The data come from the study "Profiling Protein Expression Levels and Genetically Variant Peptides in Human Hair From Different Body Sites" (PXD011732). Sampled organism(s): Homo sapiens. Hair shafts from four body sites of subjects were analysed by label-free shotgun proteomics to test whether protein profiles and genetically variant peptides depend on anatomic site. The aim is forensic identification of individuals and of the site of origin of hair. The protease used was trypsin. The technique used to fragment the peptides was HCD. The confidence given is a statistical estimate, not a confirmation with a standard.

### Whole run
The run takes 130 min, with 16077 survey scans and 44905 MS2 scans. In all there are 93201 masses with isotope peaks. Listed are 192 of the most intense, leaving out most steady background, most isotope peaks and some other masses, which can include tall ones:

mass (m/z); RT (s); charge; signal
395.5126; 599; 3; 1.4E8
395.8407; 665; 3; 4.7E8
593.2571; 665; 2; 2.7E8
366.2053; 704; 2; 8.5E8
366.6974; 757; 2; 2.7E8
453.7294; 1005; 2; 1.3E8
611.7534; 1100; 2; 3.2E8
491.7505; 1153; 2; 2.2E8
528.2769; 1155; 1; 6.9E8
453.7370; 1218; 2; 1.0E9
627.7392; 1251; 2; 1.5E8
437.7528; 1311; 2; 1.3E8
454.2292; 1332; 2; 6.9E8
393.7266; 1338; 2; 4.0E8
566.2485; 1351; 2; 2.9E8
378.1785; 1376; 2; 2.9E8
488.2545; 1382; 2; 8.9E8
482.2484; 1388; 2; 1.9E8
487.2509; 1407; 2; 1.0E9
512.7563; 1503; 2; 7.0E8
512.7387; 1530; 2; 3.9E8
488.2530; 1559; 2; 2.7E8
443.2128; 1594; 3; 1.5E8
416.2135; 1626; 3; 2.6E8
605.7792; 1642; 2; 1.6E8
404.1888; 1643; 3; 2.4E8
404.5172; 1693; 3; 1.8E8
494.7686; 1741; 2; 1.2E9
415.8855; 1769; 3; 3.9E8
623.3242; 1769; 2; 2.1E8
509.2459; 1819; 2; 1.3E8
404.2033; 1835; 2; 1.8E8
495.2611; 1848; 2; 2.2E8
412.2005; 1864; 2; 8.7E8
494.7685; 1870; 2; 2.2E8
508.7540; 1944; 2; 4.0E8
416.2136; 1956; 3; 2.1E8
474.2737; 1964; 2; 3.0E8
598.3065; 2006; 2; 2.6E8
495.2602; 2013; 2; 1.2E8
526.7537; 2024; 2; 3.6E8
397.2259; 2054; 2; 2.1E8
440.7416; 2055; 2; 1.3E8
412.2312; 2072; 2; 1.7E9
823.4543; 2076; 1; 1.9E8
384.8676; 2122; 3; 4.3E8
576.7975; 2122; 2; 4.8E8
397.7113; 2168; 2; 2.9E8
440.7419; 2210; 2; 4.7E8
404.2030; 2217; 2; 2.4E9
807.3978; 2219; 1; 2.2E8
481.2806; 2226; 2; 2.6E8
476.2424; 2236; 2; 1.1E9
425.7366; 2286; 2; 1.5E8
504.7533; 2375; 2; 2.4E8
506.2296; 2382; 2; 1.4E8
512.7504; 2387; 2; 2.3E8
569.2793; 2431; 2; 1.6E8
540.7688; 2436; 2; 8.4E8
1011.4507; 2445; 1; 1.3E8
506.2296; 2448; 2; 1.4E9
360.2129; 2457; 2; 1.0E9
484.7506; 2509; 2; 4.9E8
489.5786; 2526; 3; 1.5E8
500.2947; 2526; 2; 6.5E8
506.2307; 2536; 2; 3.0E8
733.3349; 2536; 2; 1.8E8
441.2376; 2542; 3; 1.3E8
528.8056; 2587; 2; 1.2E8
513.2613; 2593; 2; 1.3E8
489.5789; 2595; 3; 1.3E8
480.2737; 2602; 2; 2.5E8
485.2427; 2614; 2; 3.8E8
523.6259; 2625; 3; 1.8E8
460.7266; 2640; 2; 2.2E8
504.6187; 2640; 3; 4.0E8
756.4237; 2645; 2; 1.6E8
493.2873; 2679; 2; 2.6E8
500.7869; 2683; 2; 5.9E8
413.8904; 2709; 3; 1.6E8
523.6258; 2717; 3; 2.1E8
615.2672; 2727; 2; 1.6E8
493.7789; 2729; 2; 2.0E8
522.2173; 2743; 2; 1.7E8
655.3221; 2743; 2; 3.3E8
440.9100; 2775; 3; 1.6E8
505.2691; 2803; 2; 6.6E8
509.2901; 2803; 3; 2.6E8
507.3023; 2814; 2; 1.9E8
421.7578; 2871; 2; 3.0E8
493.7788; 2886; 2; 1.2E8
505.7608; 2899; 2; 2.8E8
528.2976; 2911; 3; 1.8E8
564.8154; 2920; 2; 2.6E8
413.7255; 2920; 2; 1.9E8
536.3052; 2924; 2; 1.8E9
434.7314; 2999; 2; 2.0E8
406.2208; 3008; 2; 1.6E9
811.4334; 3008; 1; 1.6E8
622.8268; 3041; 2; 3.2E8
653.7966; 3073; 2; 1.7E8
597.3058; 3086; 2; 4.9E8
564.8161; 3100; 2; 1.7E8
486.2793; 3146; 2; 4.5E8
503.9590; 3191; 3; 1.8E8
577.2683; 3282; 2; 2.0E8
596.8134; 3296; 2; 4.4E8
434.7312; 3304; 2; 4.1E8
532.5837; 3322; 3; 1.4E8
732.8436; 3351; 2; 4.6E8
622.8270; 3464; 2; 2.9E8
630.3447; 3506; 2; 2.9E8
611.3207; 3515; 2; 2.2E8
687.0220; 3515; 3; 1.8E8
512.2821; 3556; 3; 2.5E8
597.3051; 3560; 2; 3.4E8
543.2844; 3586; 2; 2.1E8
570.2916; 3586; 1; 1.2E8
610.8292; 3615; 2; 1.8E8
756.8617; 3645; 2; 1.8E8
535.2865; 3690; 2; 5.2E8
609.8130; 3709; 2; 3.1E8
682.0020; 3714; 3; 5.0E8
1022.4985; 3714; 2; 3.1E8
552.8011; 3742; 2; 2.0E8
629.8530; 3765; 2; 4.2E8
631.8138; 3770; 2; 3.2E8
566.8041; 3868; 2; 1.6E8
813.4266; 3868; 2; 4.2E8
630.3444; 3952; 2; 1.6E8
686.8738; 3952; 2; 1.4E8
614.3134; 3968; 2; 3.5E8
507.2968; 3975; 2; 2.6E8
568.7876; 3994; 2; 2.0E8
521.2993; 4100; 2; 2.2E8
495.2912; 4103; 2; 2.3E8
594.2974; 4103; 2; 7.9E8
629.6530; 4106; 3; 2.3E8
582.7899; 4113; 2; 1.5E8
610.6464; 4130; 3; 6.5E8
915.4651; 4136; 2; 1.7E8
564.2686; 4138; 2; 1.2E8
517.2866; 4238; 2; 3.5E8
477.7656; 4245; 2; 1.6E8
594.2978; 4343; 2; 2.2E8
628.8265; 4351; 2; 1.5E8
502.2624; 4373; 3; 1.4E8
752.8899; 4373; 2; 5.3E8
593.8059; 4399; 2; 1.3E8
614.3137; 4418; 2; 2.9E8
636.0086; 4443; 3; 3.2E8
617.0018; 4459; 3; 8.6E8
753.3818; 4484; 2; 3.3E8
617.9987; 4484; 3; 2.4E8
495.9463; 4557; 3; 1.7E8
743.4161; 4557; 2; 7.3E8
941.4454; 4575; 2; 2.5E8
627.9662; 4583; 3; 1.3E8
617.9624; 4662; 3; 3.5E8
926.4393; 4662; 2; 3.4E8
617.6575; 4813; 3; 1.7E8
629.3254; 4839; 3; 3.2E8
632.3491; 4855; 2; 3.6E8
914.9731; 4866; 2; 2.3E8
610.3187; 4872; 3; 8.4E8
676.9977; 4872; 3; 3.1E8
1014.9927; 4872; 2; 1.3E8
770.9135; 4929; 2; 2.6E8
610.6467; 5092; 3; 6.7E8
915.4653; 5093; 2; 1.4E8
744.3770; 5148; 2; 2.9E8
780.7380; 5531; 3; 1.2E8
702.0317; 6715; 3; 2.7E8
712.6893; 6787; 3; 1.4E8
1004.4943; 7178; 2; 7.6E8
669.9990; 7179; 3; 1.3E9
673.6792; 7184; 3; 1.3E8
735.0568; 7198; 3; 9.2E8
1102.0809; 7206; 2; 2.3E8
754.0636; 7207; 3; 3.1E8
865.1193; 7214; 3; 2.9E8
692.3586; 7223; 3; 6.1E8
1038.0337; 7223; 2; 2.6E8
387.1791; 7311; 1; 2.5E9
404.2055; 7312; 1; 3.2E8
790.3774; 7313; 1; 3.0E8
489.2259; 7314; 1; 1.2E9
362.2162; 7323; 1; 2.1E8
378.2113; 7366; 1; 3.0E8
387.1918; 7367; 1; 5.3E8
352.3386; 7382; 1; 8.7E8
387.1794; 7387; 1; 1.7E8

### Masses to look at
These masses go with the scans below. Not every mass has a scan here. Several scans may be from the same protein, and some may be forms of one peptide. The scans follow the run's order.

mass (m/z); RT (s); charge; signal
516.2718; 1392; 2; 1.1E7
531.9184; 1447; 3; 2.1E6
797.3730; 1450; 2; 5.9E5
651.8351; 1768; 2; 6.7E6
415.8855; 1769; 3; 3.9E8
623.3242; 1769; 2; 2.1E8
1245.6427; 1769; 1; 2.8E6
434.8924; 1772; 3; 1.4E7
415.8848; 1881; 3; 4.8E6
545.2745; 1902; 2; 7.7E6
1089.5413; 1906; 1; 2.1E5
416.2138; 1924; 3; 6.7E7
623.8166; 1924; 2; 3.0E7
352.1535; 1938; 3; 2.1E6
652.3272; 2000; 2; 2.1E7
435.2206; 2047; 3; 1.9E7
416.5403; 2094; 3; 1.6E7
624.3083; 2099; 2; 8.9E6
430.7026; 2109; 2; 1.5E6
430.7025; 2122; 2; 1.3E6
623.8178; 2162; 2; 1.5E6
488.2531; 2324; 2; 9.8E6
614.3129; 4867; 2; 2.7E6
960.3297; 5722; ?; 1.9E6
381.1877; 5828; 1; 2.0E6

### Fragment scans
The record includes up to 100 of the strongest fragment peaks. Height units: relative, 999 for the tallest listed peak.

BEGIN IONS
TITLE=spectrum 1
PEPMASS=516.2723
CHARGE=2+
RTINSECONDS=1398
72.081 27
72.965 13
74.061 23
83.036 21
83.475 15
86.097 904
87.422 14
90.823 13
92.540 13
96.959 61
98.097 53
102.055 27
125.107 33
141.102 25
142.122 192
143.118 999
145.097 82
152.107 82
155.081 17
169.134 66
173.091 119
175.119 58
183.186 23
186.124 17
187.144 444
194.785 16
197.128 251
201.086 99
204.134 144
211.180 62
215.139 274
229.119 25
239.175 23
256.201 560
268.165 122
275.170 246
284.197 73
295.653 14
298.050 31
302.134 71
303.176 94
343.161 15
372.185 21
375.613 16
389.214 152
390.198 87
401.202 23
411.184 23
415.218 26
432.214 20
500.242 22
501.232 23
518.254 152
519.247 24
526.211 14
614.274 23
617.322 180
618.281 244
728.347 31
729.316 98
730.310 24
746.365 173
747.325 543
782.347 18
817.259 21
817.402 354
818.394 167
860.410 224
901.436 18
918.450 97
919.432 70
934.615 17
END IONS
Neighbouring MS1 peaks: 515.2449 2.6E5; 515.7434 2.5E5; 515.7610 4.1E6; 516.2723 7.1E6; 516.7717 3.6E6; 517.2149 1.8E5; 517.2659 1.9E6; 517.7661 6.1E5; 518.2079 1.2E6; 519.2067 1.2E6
Candidates, best first: no peptide assigned

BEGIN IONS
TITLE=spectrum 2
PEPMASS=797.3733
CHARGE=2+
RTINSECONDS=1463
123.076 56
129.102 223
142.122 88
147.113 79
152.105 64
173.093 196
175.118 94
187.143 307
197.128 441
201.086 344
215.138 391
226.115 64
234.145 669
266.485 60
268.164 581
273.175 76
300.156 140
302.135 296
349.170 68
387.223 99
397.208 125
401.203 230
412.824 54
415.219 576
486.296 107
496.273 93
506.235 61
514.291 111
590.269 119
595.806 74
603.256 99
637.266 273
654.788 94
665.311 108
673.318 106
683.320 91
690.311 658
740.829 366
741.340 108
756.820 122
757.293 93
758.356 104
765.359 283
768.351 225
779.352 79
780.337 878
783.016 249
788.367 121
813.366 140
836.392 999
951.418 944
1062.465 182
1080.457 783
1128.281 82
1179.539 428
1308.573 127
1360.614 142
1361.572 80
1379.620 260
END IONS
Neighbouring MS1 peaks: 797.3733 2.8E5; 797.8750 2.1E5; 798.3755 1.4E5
Candidates, best first:
1. LTAEVEN(+0.98)AKC(+57.02)QN(+0.98)SK 98%
From: Keratin, type II cuticular Hb6 (KRT86, O43790) (or a close relative)
Matched peaks: {"y1 +K": 147.113, "y2 +S": 234.145, "y3 +N(+0.98)": 349.170, "y5 +C(+57.02)Q": 637.266, "y6 +K": 765.359, "y7 +A": 836.392, "y8 +N(+0.98)": 951.418, "y9 +E": 1080.457, "y10 +V": 1179.539, "y10++": 590.269, "y11 +E": 1308.573, "y11++": 654.788, "y12 +A": 1379.620, "y12++": 690.311, "y13++ +T": 740.829, "b2 +LT": 215.138, "b4 +AE": 415.219, "b5 +V": 514.291, "b7 +EN(+0.98)": 758.356, "b12": 1360.614, "y1-H2O": 129.102, "y9-H2O": 1062.465, "b2-H2O": 197.128, "b3-H2O": 268.164, "b4-H2O": 397.208, "b5-H2O": 496.273, "b7-NH3": 741.340, "a2": 187.143, "a4": 387.223, "precursor-H2O++": 788.367, "internal-TA": 173.093, "internal-AE": 201.086, "internal-AEV": 300.156, "internal-TAE": 302.135, "internal-TAEV": 401.203}

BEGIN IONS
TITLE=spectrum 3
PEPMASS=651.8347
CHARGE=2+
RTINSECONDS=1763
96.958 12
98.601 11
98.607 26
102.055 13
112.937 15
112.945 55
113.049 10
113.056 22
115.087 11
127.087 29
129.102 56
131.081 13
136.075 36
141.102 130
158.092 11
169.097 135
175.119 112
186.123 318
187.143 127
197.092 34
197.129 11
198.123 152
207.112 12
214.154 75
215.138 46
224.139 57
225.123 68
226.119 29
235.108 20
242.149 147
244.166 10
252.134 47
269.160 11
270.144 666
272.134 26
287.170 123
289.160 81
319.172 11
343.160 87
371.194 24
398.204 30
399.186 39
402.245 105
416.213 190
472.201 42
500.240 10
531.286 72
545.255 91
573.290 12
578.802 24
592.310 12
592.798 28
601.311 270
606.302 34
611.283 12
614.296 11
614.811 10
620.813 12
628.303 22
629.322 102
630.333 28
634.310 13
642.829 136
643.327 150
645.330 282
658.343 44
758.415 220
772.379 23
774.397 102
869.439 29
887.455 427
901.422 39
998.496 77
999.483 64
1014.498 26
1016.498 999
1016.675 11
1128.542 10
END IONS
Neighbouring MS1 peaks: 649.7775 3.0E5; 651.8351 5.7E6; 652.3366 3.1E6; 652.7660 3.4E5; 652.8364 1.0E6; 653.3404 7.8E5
Candidates, best first:
1. TK(+57.02)EEINELNR 90%
From: Keratin, type II cuticular Hb6 (KRT86, O43790) (or a close relative)
Matched peaks: {"y1 +R": 175.119, "y2 +N": 289.160, "y3 +L": 402.245, "y4 +E": 531.286, "y5 +N": 645.330, "y6 +I": 758.415, "y7 +E": 887.455, "y8 +E": 1016.498, "y9++ +K(+57.02)": 601.311, "b2 +TK(+57.02)": 287.170, "b3 +E": 416.213, "b4 +E": 545.255, "b5 +I": 658.343, "b6 +N": 772.379, "b7 +E": 901.422, "b8 +L": 1014.498, "b9 +N": 1128.542, "y1-NH3": 158.092, "y2-NH3": 272.134, "y5-NH3": 628.303, "y6-NH3++": 371.194, "y7-H2O": 869.439, "y8-H2O": 998.496, "y8-NH3++": 500.240, "y9-H2O++": 592.310, "y9-NH3++": 592.798, "b2-H2O": 269.160, "b2-NH3": 270.144, "b3-H2O": 398.204, "b3-NH3": 399.186, "precursor-H2O++": 642.829, "precursor-NH3++": 643.327, "imm E": 102.055}

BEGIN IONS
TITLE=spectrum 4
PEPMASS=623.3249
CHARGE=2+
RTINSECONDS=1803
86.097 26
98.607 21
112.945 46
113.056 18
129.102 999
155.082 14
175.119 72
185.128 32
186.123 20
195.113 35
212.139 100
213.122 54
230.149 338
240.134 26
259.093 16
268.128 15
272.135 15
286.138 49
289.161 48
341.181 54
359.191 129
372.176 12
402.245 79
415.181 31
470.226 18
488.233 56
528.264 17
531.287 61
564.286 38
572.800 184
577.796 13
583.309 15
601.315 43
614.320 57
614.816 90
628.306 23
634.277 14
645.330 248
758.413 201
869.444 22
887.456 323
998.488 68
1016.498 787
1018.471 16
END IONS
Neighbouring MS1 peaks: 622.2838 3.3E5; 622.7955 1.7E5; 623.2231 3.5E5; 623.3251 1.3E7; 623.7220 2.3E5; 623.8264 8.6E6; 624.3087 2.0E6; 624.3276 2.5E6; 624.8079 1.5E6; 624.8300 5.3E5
Relative to scan 3, this peptide measures about 57.02 Da lighter. The peaks in common include that scan's y1, y2, y3, y4, y5, y6, y7 and y8. Moved by the same mass, divided by the ion's charge: that scan's b2 to 230.149, b3 to 359.191, b4 to 488.233, b5 to 601.315, y9++ to 572.800.
Candidates, best first:
1. TKEEINELNR 99%
From: Keratin, type II cuticular Hb6 (KRT86, O43790) (or a close relative)
Matched peaks: {"y1 +R": 175.119, "y2 +N": 289.161, "y3 +L": 402.245, "y4 +E": 531.287, "y5 +N": 645.330, "y6 +I": 758.413, "y7 +E": 887.456, "y8 +E": 1016.498, "y9++ +K": 572.800, "b2 +TK": 230.149, "b3 +E": 359.191, "b4 +E": 488.233, "b5 +I": 601.315, "y2-NH3": 272.135, "y5-NH3": 628.306, "y7-H2O": 869.444, "y8-H2O": 998.488, "y9-NH3++": 564.286, "b2-H2O": 212.139, "b2-NH3": 213.122, "b3-H2O": 341.181, "b4-H2O": 470.226, "b5-H2O": 583.309, "precursor-H2O++": 614.320, "precursor-NH3++": 614.816, "internal-EE": 259.093, "internal-EEI": 372.176, "imm L/I": 86.097}

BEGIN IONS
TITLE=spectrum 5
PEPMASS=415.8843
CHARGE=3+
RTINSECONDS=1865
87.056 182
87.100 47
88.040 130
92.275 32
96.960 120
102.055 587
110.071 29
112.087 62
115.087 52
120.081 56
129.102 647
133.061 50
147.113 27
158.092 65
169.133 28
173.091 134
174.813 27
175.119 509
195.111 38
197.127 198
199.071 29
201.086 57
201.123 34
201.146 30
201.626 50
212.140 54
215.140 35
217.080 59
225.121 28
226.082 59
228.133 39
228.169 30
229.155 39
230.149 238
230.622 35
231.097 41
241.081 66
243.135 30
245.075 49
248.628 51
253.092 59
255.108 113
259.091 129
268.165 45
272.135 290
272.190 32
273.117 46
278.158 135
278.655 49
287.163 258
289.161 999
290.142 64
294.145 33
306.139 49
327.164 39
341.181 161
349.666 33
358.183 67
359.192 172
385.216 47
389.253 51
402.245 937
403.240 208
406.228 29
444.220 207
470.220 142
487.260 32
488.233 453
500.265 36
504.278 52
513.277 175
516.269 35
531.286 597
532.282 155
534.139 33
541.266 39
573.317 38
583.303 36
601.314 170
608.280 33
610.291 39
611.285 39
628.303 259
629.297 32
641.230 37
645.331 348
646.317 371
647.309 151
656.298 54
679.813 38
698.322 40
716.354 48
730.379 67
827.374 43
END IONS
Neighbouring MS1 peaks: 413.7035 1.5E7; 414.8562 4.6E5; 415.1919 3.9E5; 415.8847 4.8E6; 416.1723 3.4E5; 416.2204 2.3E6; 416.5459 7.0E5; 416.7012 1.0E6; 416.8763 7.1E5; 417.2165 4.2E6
Same neutral mass as scan 4, at another charge. The peaks in common include scan 4's b3, b4, b5, y1, y2, y3, y4 and y5.
Candidates, best first:
1. TKEEINELNR 99%
From: Keratin, type II cuticular Hb6 (KRT86, O43790) (or a close relative)
Matched peaks: {"y1 +R": 175.119, "y2 +N": 289.161, "y3 +L": 402.245, "y3++": 201.626, "y4 +E": 531.286, "y5 +N": 645.331, "b2 +TK": 230.149, "b3 +E": 359.192, "b4 +E": 488.233, "b5 +I": 601.314, "b6++ +N": 358.183, "y1-NH3": 158.092, "y2-NH3": 272.135, "y3-NH3": 385.216, "y4-H2O": 513.277, "y5-NH3": 628.303, "b2-H2O": 212.140, "b3-H2O": 341.181, "b4-H2O": 470.220, "b5-H2O": 583.303, "b7-NH3": 827.374, "internal-EI-CO": 215.140, "internal-EI-H2O": 225.121, "internal-IN": 228.133, "internal-EE-CO": 231.097, "internal-EE-H2O": 241.081, "internal-EI": 243.135, "internal-EE": 259.091, "imm N": 87.056, "imm E": 102.055, "imm R-NH3": 112.087}

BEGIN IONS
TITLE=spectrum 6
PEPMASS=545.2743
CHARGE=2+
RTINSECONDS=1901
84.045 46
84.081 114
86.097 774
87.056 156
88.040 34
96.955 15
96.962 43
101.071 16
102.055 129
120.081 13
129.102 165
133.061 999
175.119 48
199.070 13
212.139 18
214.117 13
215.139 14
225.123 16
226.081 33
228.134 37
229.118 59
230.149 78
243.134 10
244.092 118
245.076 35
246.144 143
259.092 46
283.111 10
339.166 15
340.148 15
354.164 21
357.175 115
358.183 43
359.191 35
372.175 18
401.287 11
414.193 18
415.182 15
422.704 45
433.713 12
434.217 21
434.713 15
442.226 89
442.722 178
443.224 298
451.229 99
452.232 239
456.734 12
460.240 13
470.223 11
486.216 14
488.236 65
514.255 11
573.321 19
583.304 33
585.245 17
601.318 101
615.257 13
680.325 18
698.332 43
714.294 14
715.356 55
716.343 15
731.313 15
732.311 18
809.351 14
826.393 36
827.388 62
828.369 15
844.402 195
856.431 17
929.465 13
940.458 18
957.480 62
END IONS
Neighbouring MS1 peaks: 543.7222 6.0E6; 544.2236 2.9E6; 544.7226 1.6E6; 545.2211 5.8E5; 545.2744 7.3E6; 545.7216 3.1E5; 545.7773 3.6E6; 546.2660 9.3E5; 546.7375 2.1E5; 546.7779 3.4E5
Relative to scan 5, this peptide measures about 156.10 Da lighter. Shared peaks include that scan's b2, b3, b4, b5 and b6++. Shifted by that mass: scan 5's y2 to 133.061 (y1 here), y3 to 246.144 (y2 here).
Candidates, best first:
1. TKEEINELN 99%
From: Keratin, type II cuticular Hb6 (KRT86, O43790) (or a close relative)
Matched peaks: {"y1 +N": 133.061, "y2 +L": 246.144, "b2 +TK": 230.149, "b3 +E": 359.191, "b4 +E": 488.236, "b5 +I": 601.318, "b6 +N": 715.356, "b6++": 358.183, "b7 +E": 844.402, "b7++": 422.704, "b8 +L": 957.480, "y2-H2O": 228.134, "y2-NH3": 229.118, "y3-H2O": 357.175, "b2-H2O": 212.139, "b4-H2O": 470.223, "b5-H2O": 583.304, "b6-NH3": 698.332, "b7-H2O": 826.393, "b7-NH3++": 414.193, "b8-NH3": 940.458, "a4": 460.240, "a5": 573.321, "internal-EI-CO": 215.139, "internal-EI-H2O": 225.123, "internal-NE-H2O": 226.081, "internal-EI": 243.134, "internal-NE": 244.092, "internal-EE": 259.092, "internal-EEI-H2O": 354.164, "internal-EEI": 372.175, "internal-EEIN": 486.216, "imm E-H2O": 84.045, "imm K-NH3": 84.081, "imm L/I": 86.097, "imm N": 87.056, "imm E": 102.055}

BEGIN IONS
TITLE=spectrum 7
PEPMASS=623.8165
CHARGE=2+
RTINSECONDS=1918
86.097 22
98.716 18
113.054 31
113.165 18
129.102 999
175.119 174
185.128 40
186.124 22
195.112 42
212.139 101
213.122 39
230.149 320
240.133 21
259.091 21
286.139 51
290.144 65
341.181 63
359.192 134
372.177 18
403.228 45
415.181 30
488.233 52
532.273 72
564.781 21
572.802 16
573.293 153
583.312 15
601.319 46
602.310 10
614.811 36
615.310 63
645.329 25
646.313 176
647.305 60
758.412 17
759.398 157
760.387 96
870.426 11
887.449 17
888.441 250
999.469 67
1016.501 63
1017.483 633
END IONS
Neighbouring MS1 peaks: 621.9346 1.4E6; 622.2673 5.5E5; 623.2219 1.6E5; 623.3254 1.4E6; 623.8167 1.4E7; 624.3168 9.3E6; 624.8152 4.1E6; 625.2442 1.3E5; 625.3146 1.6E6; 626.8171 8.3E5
Compared with scan 4, the neutral mass is about 0.98 Da heavier. Recurring here: scan 4's b2, b3, b4, b5 and y1. Moved by the same mass: that scan's y2 to 290.144, y3 to 403.228, y4 to 532.273, y5 to 646.313, y6 to 759.398.
Candidates, best first:
1. TKEEINELN(+0.98)R 99%
From: Keratin, type II cuticular Hb6 (KRT86, O43790) (or a close relative)
Matched peaks: {"y1 +R": 175.119, "y2 +N(+0.98)": 290.144, "y3 +L": 403.228, "y4 +E": 532.273, "y5 +N": 646.313, "y6 +I": 759.398, "y7 +E": 888.441, "y8 +E": 1017.483, "y9++ +K": 573.293, "b2 +TK": 230.149, "b3 +E": 359.192, "b4 +E": 488.233, "b5 +I": 601.319, "y7-H2O": 870.426, "y8-H2O": 999.469, "y9-NH3++": 564.781, "b2-H2O": 212.139, "b2-NH3": 213.122, "b3-H2O": 341.181, "b5-H2O": 583.312, "precursor-H2O++": 614.811, "internal-EE": 259.091, "internal-EEI": 372.177, "imm L/I": 86.097}

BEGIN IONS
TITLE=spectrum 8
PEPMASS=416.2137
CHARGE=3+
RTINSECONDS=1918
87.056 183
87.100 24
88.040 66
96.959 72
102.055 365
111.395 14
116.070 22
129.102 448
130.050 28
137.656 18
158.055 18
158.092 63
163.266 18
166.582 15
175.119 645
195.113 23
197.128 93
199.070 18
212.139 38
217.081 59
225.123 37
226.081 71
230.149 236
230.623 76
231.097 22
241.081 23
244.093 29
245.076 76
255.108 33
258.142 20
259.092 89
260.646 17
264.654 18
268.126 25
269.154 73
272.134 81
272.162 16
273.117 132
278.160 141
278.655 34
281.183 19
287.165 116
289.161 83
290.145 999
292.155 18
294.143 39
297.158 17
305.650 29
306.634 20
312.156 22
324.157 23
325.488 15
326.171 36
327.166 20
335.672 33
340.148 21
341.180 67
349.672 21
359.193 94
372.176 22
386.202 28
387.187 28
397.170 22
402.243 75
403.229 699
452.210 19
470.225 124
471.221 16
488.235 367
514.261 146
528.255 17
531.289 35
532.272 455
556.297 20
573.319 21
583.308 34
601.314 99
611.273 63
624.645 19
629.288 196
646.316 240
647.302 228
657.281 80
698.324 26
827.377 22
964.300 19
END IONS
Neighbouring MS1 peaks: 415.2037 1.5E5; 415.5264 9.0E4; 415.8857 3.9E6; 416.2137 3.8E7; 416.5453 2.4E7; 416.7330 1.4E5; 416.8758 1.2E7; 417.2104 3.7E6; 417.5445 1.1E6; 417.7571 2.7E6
Same neutral mass as scan 7, at another charge and at about the same time. The peaks in common include that scan's b3, b4, b5, y1, y2, y3, y4 and y5.
Candidates, best first:
1. TKEEINELN(+0.98)R 98%
From: Keratin, type II cuticular Hb6 (KRT86, O43790) (or a close relative)
Matched peaks: {"y1 +R": 175.119, "y2 +N(+0.98)": 290.145, "y3 +L": 403.229, "y4 +E": 532.272, "y5 +N": 646.316, "b2 +TK": 230.149, "b3 +E": 359.193, "b4 +E": 488.235, "b5 +I": 601.314, "y1-NH3": 158.092, "y2-H2O": 272.134, "y2-NH3": 273.117, "y3-NH3": 386.202, "y4-H2O": 514.261, "y5-NH3": 629.288, "b2-H2O": 212.139, "b3-H2O": 341.180, "b4-H2O": 470.225, "b5-H2O": 583.308, "b5-H2O++": 292.155, "b6-NH3++": 349.672, "b7-NH3": 827.377, "a5": 573.319, "internal-NE-H2O": 226.081, "internal-EE-CO": 231.097, "internal-EE-H2O": 241.081, "internal-NE": 244.093, "internal-KE": 258.142, "internal-EE": 259.092, "internal-EEI": 372.176, "internal-KEE": 387.187, "imm N": 87.056, "imm E": 102.055}

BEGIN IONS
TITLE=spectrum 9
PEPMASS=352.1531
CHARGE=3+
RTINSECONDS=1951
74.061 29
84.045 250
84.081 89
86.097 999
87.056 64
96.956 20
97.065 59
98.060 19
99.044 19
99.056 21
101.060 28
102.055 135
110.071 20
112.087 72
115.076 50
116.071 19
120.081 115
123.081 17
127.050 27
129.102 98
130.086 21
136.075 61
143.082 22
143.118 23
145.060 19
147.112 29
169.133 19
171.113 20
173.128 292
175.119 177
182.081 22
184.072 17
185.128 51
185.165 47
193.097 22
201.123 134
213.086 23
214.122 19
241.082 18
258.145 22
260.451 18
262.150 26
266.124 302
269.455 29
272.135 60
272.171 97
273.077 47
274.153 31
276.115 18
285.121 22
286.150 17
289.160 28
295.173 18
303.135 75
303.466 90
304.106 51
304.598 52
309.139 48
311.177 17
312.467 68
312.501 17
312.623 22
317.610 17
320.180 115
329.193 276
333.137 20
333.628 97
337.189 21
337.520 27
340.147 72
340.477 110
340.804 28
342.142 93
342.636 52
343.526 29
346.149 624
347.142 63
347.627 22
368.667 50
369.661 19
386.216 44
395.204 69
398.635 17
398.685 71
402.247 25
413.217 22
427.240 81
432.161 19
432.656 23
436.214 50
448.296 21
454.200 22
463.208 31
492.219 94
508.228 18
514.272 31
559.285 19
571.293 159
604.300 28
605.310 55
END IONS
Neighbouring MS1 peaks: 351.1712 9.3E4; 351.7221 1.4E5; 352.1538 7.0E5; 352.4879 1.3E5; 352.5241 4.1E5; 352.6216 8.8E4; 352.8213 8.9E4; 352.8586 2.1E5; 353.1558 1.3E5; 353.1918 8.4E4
Compared with scan 5, this peptide measures about 191.19 Da lighter. Recurring here: scan 5's y1, y2 and y3.
Candidates, best first:
1. EEINELNR + a calcium ion in place of two protons (+37.947 Da) (site open) 75%
2. other 25%
From: Keratin, type II cuticular Hb6 (KRT86, O43790) (or a close relative), if the peptide is right
Matched peaks: {"y1 +R": 175.119, "y2 +N": 289.160, "y3 +L": 402.247, "y4++ +E(+37.95)": 285.121, "y5++ +N": 342.142, "y6++ +I": 398.685, "y6+++": 266.124, "y7++ +E": 463.208, "y7+++": 309.139, "y2-NH3": 272.135, "y4-H2O++": 276.115, "y5-H2O++": 333.137, "y5-NH3++": 333.628, "y7-H2O++": 454.200, "b2-H2O": 241.082, "a1": 102.055, "precursor-H2O+++": 346.149, "imm E-H2O": 84.045, "imm L/I": 86.097, "imm N": 87.056, "imm R-NH3": 112.087}

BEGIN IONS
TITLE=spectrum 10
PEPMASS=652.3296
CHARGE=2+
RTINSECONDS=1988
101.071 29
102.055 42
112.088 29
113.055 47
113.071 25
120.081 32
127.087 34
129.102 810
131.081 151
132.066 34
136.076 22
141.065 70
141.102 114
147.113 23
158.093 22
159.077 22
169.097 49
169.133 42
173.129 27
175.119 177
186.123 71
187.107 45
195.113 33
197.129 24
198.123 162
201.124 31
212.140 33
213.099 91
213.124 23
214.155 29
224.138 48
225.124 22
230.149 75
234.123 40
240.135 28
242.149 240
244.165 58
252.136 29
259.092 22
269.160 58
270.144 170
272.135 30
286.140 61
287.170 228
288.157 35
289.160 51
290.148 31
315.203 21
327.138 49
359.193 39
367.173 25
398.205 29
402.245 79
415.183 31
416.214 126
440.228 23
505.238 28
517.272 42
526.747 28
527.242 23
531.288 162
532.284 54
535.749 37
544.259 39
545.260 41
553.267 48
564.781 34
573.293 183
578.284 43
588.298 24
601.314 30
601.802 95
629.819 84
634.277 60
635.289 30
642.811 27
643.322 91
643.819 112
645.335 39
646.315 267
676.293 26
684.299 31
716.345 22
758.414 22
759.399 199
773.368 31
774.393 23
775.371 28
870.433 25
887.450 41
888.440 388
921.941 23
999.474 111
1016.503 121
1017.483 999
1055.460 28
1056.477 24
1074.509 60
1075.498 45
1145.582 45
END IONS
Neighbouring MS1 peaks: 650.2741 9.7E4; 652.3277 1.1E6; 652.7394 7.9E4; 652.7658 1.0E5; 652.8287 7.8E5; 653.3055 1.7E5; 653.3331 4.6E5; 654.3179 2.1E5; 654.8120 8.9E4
Against scan 3, the neutral mass is about 0.99 Da heavier. Shared peaks include that scan's y1, y2, y3, y4, y5, y6, y7 and y8. Moved by the same mass, divided by the ion's charge: that scan's b2 to 288.157, b6 to 773.368, y9++ to 601.802.
Candidates, best first:
1. TK(+58.01)EEINELNR 70%
2. other 30%
From: Keratin, type II cuticular Hb6 (KRT86, O43790) (or a close relative), if the peptide is right
Matched peaks: {"y1 +R": 175.119, "y2 +N": 289.160, "y3 +L": 402.245, "y4 +E": 531.288, "y5 +N": 645.335, "y6 +I": 758.414, "y7 +E": 887.450, "y8 +E": 1016.503, "y9++ +K(+58.01)": 601.802, "b2 +TK(+58.01)": 288.157, "b6": 773.368, "y1-NH3": 158.093, "y2-NH3": 272.135, "y7-NH3": 870.433, "y8-NH3": 999.474, "b2-H2O": 270.144, "precursor-H2O++": 643.322, "precursor-NH3++": 643.819, "imm E": 102.055, "imm R-NH3": 112.088}

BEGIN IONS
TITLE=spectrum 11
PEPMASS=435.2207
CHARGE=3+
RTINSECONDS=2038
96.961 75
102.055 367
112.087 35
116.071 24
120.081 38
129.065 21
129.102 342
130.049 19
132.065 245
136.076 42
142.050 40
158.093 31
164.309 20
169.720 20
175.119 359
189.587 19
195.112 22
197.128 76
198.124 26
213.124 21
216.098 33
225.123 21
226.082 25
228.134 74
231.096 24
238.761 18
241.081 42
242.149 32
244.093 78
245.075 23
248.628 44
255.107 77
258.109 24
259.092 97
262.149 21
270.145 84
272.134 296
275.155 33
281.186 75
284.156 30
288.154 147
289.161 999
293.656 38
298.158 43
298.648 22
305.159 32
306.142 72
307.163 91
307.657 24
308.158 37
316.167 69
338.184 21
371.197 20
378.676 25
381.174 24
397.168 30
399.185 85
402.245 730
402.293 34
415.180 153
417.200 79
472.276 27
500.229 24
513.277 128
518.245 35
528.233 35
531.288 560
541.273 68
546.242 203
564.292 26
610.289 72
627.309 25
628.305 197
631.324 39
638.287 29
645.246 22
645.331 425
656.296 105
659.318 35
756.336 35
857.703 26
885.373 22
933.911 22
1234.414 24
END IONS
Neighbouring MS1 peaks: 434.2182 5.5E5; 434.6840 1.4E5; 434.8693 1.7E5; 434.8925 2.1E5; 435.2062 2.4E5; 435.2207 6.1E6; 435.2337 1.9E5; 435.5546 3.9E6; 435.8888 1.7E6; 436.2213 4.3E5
Relative to scan 3, the neutral mass is about 0.99 Da heavier. Recurring here: that scan's y1, y2, y3, y4 and y5. Moved by the same mass: scan 3's b2 to 288.154, b3 to 417.200, b4 to 546.242, b5 to 659.318.
Candidates, best first:
1. TK(+58.01)EEINELNR 65%
2. (+58.01)-TKEEINELNR 5%
3. other 30%
The peaks do not settle the modification site.
From: Keratin, type II cuticular Hb6 (KRT86, O43790) (or a close relative), if the peptide is right
Matched peaks, assuming the first: {"y1 +R": 175.119, "y2 +N": 289.161, "y3 +L": 402.245, "y4 +E": 531.288, "y5 +N": 645.331, "b2 +TK(+58.01)": 288.154, "b3 +E": 417.200, "b4 +E": 546.242, "b5 +I": 659.318, "y1-NH3": 158.093, "y2-NH3": 272.134, "y4-H2O": 513.277, "y5-NH3": 628.305, "y6-NH3++": 371.197, "b2-H2O": 270.145, "b3-H2O": 399.185, "b4-H2O": 528.233, "b6-NH3": 756.336, "b6-NH3++": 378.676, "b7-NH3": 885.373, "a4": 518.245, "a5": 631.324, "internal-NE-CO": 216.098, "internal-NE-H2O": 226.082, "internal-IN": 228.134, "internal-EE-CO": 231.096, "internal-EE-H2O": 241.081, "internal-NE": 244.093, "internal-EE": 259.092, "imm E": 102.055, "imm R-NH3": 112.087}

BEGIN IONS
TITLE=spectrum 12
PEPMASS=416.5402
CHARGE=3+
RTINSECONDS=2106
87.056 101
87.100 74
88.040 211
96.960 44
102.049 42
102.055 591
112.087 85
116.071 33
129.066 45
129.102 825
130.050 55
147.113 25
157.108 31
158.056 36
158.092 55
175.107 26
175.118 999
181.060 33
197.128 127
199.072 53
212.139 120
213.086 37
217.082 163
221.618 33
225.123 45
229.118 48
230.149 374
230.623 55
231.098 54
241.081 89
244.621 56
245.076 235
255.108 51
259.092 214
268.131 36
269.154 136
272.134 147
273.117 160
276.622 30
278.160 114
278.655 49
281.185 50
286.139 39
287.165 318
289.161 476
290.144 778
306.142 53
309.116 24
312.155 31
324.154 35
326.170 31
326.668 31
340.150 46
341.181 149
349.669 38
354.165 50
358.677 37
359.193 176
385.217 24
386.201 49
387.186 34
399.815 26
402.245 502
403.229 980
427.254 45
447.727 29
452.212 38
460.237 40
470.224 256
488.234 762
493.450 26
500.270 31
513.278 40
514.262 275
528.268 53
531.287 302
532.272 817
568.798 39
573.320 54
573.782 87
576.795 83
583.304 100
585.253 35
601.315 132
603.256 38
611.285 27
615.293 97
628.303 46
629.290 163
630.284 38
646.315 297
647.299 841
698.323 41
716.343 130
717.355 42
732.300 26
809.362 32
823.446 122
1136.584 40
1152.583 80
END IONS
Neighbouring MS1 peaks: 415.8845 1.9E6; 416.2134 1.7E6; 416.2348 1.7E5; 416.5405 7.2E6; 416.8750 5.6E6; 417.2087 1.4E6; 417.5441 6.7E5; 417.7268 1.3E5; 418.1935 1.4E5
Against scan 8, the neutral mass is about 0.98 Da heavier. Shared peaks include that scan's b2, b3, b4, b5, y1, y2, y3 and y4. Moved by the same mass: scan 8's y5 to 647.299.
Candidates, best first:
1. TKEEIN(+0.98)ELN(+0.98)R 99%
From: Keratin, type II cuticular Hb6 (KRT86, O43790) (or a close relative)
Matched peaks: {"y1 +R": 175.118, "y2 +N(+0.98)": 290.144, "y3 +L": 403.229, "y4 +E": 532.272, "y5 +N(+0.98)": 647.299, "y5++": 324.154, "y9++": 573.782, "b2 +TK": 230.149, "b3 +E": 359.193, "b4 +E": 488.234, "b4++": 244.621, "b5 +I": 601.315, "b6 +N(+0.98)": 716.343, "b6++": 358.677, "y1-H2O": 157.108, "y1-NH3": 158.092, "y2-H2O": 272.134, "y2-NH3": 273.117, "y3-H2O": 385.217, "y3-NH3": 386.201, "y4-H2O": 514.262, "y5-H2O": 629.290, "b2-H2O": 212.139, "b3-H2O": 341.181, "b4-H2O": 470.224, "b5-H2O": 583.304, "b6-H2O++": 349.669, "a4": 460.237, "a5": 573.320, "internal-N(+0.98)E-CO": 217.082, "internal-IN(+0.98)": 229.118, "internal-EE-CO": 231.098, "internal-EE-H2O": 241.081, "internal-N(+0.98)E": 245.076, "internal-EE": 259.092, "internal-KEE": 387.186, "internal-KEEI": 500.270, "imm E": 102.055, "imm R-NH3": 112.087}

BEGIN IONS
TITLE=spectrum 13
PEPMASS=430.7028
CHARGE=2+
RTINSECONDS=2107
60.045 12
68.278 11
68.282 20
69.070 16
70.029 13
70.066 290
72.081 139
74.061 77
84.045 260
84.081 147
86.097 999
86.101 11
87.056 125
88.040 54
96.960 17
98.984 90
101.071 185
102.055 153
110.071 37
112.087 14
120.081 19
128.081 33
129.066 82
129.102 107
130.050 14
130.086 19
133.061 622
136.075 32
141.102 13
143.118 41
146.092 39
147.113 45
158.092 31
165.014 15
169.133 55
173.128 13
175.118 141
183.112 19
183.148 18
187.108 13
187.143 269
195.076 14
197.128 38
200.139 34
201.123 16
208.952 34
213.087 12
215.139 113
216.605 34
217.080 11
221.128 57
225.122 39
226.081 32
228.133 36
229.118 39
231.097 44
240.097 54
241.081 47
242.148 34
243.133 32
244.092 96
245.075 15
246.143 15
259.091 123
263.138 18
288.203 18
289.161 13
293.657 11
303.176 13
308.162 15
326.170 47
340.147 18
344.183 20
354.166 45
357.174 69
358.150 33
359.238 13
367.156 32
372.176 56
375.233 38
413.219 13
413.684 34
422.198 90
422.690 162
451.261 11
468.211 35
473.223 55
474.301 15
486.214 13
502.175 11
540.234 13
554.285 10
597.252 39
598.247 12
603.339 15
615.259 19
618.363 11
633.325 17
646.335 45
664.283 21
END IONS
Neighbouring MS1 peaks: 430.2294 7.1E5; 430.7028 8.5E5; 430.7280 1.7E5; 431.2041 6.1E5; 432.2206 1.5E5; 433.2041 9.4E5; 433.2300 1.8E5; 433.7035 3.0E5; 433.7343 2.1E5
Compared with scan 6, this peptide measures about 229.14 Da lighter. Shared peaks include scan 6's y1 and y2. Shifted by that mass: that scan's b4 to 259.091 (b2 here), b5 to 372.176 (b3 here), b6 to 486.214 (b4 here), b7 to 615.259 (b5 here).
Candidates, best first:
1. EEINELN 90%
From: Keratin, type II cuticular Hb6 (KRT86, O43790) (or a close relative)
Matched peaks: {"y1 +N": 133.061, "y2 +L": 246.143, "b2 +EE": 259.091, "b3 +I": 372.176, "b4 +N": 486.214, "b5 +E": 615.259, "y2-H2O": 228.133, "y2-NH3": 229.118, "y3-H2O": 357.174, "b2-H2O": 241.081, "b3-H2O": 354.166, "b4-H2O": 468.211, "b5-H2O": 597.252, "a1": 102.055, "a2": 231.097, "a3": 344.183, "precursor-NH3++": 422.198, "imm E-H2O": 84.045, "imm L/I": 86.097, "imm N": 87.056}

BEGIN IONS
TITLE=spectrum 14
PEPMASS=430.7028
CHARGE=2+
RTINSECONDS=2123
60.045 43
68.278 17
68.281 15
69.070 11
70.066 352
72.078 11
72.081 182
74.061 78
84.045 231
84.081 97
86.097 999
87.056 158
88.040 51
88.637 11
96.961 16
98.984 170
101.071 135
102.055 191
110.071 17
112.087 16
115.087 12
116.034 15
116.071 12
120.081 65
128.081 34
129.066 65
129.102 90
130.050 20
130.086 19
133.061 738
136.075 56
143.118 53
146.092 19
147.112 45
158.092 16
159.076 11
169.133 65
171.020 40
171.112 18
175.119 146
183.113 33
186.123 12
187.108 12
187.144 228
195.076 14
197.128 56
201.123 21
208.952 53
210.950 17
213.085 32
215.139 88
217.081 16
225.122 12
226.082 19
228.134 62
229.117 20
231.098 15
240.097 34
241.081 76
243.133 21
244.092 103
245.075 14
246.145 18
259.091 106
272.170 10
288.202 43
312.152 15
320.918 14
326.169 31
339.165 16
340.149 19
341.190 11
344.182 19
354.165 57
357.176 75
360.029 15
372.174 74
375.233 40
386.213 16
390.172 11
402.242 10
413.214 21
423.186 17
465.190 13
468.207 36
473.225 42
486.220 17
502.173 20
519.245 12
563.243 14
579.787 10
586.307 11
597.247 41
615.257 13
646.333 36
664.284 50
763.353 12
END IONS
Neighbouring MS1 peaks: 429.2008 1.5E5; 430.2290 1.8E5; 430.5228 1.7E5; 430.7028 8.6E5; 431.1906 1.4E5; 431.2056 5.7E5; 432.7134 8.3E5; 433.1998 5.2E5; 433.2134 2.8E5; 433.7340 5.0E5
The same precursor as scan 13 and at about the same time. Shared peaks include scan 13's b2, b3, b4, b5, y1 and y2.
Candidates, best first:
1. EEINELN 95%
From: Keratin, type II cuticular Hb6 (KRT86, O43790) (or a close relative)
Matched peaks: {"y1 +N": 133.061, "y2 +L": 246.145, "b2 +EE": 259.091, "b3 +I": 372.174, "b4 +N": 486.220, "b5 +E": 615.257, "y1-NH3": 116.034, "y2-H2O": 228.134, "y2-NH3": 229.117, "y3-H2O": 357.176, "b2-H2O": 241.081, "b3-H2O": 354.165, "b4-H2O": 468.207, "b5-H2O": 597.247, "a1": 102.055, "a2": 231.098, "a3": 344.182, "internal-EI-CO": 215.139, "internal-EI-H2O": 225.122, "internal-NE-H2O": 226.082, "internal-EI": 243.133, "internal-NE": 244.092, "imm E-H2O": 84.045, "imm L/I": 86.097, "imm N": 87.056}

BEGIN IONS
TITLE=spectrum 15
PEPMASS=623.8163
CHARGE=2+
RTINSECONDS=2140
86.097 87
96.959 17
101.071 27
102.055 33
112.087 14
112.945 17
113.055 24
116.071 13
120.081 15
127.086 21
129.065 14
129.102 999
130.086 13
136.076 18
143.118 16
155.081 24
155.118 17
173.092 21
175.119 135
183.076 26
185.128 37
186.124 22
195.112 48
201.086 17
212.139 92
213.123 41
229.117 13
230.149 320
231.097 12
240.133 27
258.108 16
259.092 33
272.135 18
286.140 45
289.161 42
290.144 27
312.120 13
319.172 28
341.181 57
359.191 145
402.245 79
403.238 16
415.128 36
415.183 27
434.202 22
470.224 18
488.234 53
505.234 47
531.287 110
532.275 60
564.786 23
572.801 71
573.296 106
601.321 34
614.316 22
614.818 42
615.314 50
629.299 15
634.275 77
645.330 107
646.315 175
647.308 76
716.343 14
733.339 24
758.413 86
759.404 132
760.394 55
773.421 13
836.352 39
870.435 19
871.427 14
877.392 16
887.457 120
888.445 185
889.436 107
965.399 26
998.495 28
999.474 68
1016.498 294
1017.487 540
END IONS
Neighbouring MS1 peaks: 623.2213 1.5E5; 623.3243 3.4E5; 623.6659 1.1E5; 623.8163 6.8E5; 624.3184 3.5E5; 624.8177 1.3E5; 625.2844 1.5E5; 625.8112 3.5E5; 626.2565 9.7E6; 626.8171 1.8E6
Same precursor as scan 7, but 4 min later. A modification may sit on another residue here, which would move the fragments between the two sites. The peaks in common include scan 7's b4, b5, y1, y5, y6, y7, y8 and y9++.
Candidates, best first:
1. TKEEIN(+0.98)ELNR 99%
From: Keratin, type II cuticular Hb6 (KRT86, O43790) (or a close relative)
Matched peaks: {"y1 +R": 175.119, "y2 +N": 289.161, "y3 +L": 402.245, "y4 +E": 531.287, "y5 +N(+0.98)": 646.315, "y6 +I": 759.404, "y7 +E": 888.445, "y8 +E": 1017.487, "y9++ +K": 573.296, "b2 +TK": 230.149, "b3 +E": 359.191, "b4 +E": 488.234, "b5 +I": 601.321, "b6 +N(+0.98)": 716.343, "y2-NH3": 272.135, "y7-H2O": 870.435, "y8-H2O": 999.474, "b2-H2O": 212.139, "b2-NH3": 213.123, "b3-H2O": 341.181, "b4-H2O": 470.224, "internal-IN(+0.98)": 229.117, "internal-EE-CO": 231.097, "internal-EE": 259.092, "imm L/I": 86.097, "imm E": 102.055, "imm R-NH3": 112.087}

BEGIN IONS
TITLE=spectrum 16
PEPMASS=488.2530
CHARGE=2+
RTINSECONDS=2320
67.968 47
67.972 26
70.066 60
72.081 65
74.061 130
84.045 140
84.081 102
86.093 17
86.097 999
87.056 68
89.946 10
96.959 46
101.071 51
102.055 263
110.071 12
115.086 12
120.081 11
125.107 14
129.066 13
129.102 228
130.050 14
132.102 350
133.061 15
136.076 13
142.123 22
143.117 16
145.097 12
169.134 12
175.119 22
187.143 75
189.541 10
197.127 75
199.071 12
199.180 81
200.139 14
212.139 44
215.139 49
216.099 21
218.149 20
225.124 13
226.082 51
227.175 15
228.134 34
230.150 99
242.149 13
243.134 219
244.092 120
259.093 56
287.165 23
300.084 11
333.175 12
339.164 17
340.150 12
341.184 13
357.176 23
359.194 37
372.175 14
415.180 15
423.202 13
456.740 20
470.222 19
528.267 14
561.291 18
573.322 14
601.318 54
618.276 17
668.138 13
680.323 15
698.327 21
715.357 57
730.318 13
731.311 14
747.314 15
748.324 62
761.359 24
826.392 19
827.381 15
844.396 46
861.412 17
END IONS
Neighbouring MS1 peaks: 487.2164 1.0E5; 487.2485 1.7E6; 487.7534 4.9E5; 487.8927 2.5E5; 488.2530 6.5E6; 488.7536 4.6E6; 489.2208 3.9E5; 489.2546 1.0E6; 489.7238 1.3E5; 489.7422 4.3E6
Against scan 6, this peptide measures about 114.04 Da lighter. Recurring here: that scan's b2, b3, b5, b6 and b7. Moved by the same mass: scan 6's y2 to 132.102 (y1 here).
Candidates, best first:
1. TKEEINEL 95%
From: Keratin, type II cuticular Hb6 (KRT86, O43790) (or a close relative)
Matched peaks: {"y1 +L": 132.102, "b2 +TK": 230.150, "b3 +E": 359.194, "b5 +EI": 601.318, "b6 +N": 715.357, "b7 +E": 844.396, "y2-H2O": 243.134, "y3-H2O": 357.176, "b2-H2O": 212.139, "b3-H2O": 341.184, "b4-H2O": 470.222, "b6-NH3": 698.327, "b7-H2O": 826.392, "b7-NH3": 827.381, "a1": 74.061, "a5": 573.322, "internal-IN-CO": 200.139, "internal-NE-CO": 216.099, "internal-NE-H2O": 226.082, "internal-IN": 228.134, "internal-NE": 244.092, "internal-EE": 259.093, "internal-EEI": 372.175, "imm E-H2O": 84.045, "imm K-NH3": 84.081, "imm L/I": 86.097, "imm N": 87.056, "imm E": 102.055}

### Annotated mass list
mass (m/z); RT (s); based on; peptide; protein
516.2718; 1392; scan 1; unknown; -
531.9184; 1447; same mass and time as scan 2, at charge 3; LTAEVEN(+0.98)AKC(+57.02)QN(+0.98)SK; KRT86 (or a close relative)
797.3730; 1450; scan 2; LTAEVEN(+0.98)AKC(+57.02)QN(+0.98)SK; KRT86 (or a close relative)
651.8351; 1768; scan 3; TK(+57.02)EEINELNR; KRT86 (or a close relative)
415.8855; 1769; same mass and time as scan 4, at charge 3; TKEEINELNR; KRT86 (or a close relative)
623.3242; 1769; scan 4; TKEEINELNR; KRT86 (or a close relative)
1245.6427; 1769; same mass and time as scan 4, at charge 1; TKEEINELNR; KRT86 (or a close relative)
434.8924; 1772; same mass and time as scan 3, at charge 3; TK(+57.02)EEINELNR; KRT86 (or a close relative)
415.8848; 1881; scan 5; TKEEINELNR; KRT86 (or a close relative)
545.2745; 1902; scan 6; TKEEINELN; KRT86 (or a close relative)
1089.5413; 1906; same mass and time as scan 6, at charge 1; TKEEINELN; KRT86 (or a close relative)
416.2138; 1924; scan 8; TKEEINELN(+0.98)R; KRT86 (or a close relative)
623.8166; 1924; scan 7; TKEEINELN(+0.98)R; KRT86 (or a close relative)
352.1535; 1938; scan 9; EEINELNR and a calcium ion in place of two protons (+37.947 Da), position not fixed by the fragments (uncertain); KRT86 (or a close relative), if the peptide is right
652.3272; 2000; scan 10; TK(+58.01)EEINELNR (uncertain); KRT86 (or a close relative), if the peptide is right
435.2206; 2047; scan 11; TK(+58.01)EEINELNR (uncertain); KRT86 (or a close relative), if the peptide is right
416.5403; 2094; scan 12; TKEEIN(+0.98)ELN(+0.98)R; KRT86 (or a close relative)
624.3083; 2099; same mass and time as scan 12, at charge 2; TKEEIN(+0.98)ELN(+0.98)R; KRT86 (or a close relative)
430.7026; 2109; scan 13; EEINELN; KRT86 (or a close relative)
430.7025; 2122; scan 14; EEINELN; KRT86 (or a close relative)
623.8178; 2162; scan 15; TKEEIN(+0.98)ELNR; KRT86 (or a close relative)
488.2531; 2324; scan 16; TKEEINEL; KRT86 (or a close relative)
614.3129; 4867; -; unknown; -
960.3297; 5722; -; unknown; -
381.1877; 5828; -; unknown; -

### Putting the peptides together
- Scans 2, 3, 4, 5, 6, 7, 8, 12, 13, 14, 15 and 16: 5 peptides of Keratin, type II cuticular Hb6 (KRT86, O43790). These scans cover residues 318-327 and 332-345 of its 486 residues. Each could also come from a close relative. Scans 9, 10 and 11 may belong here too.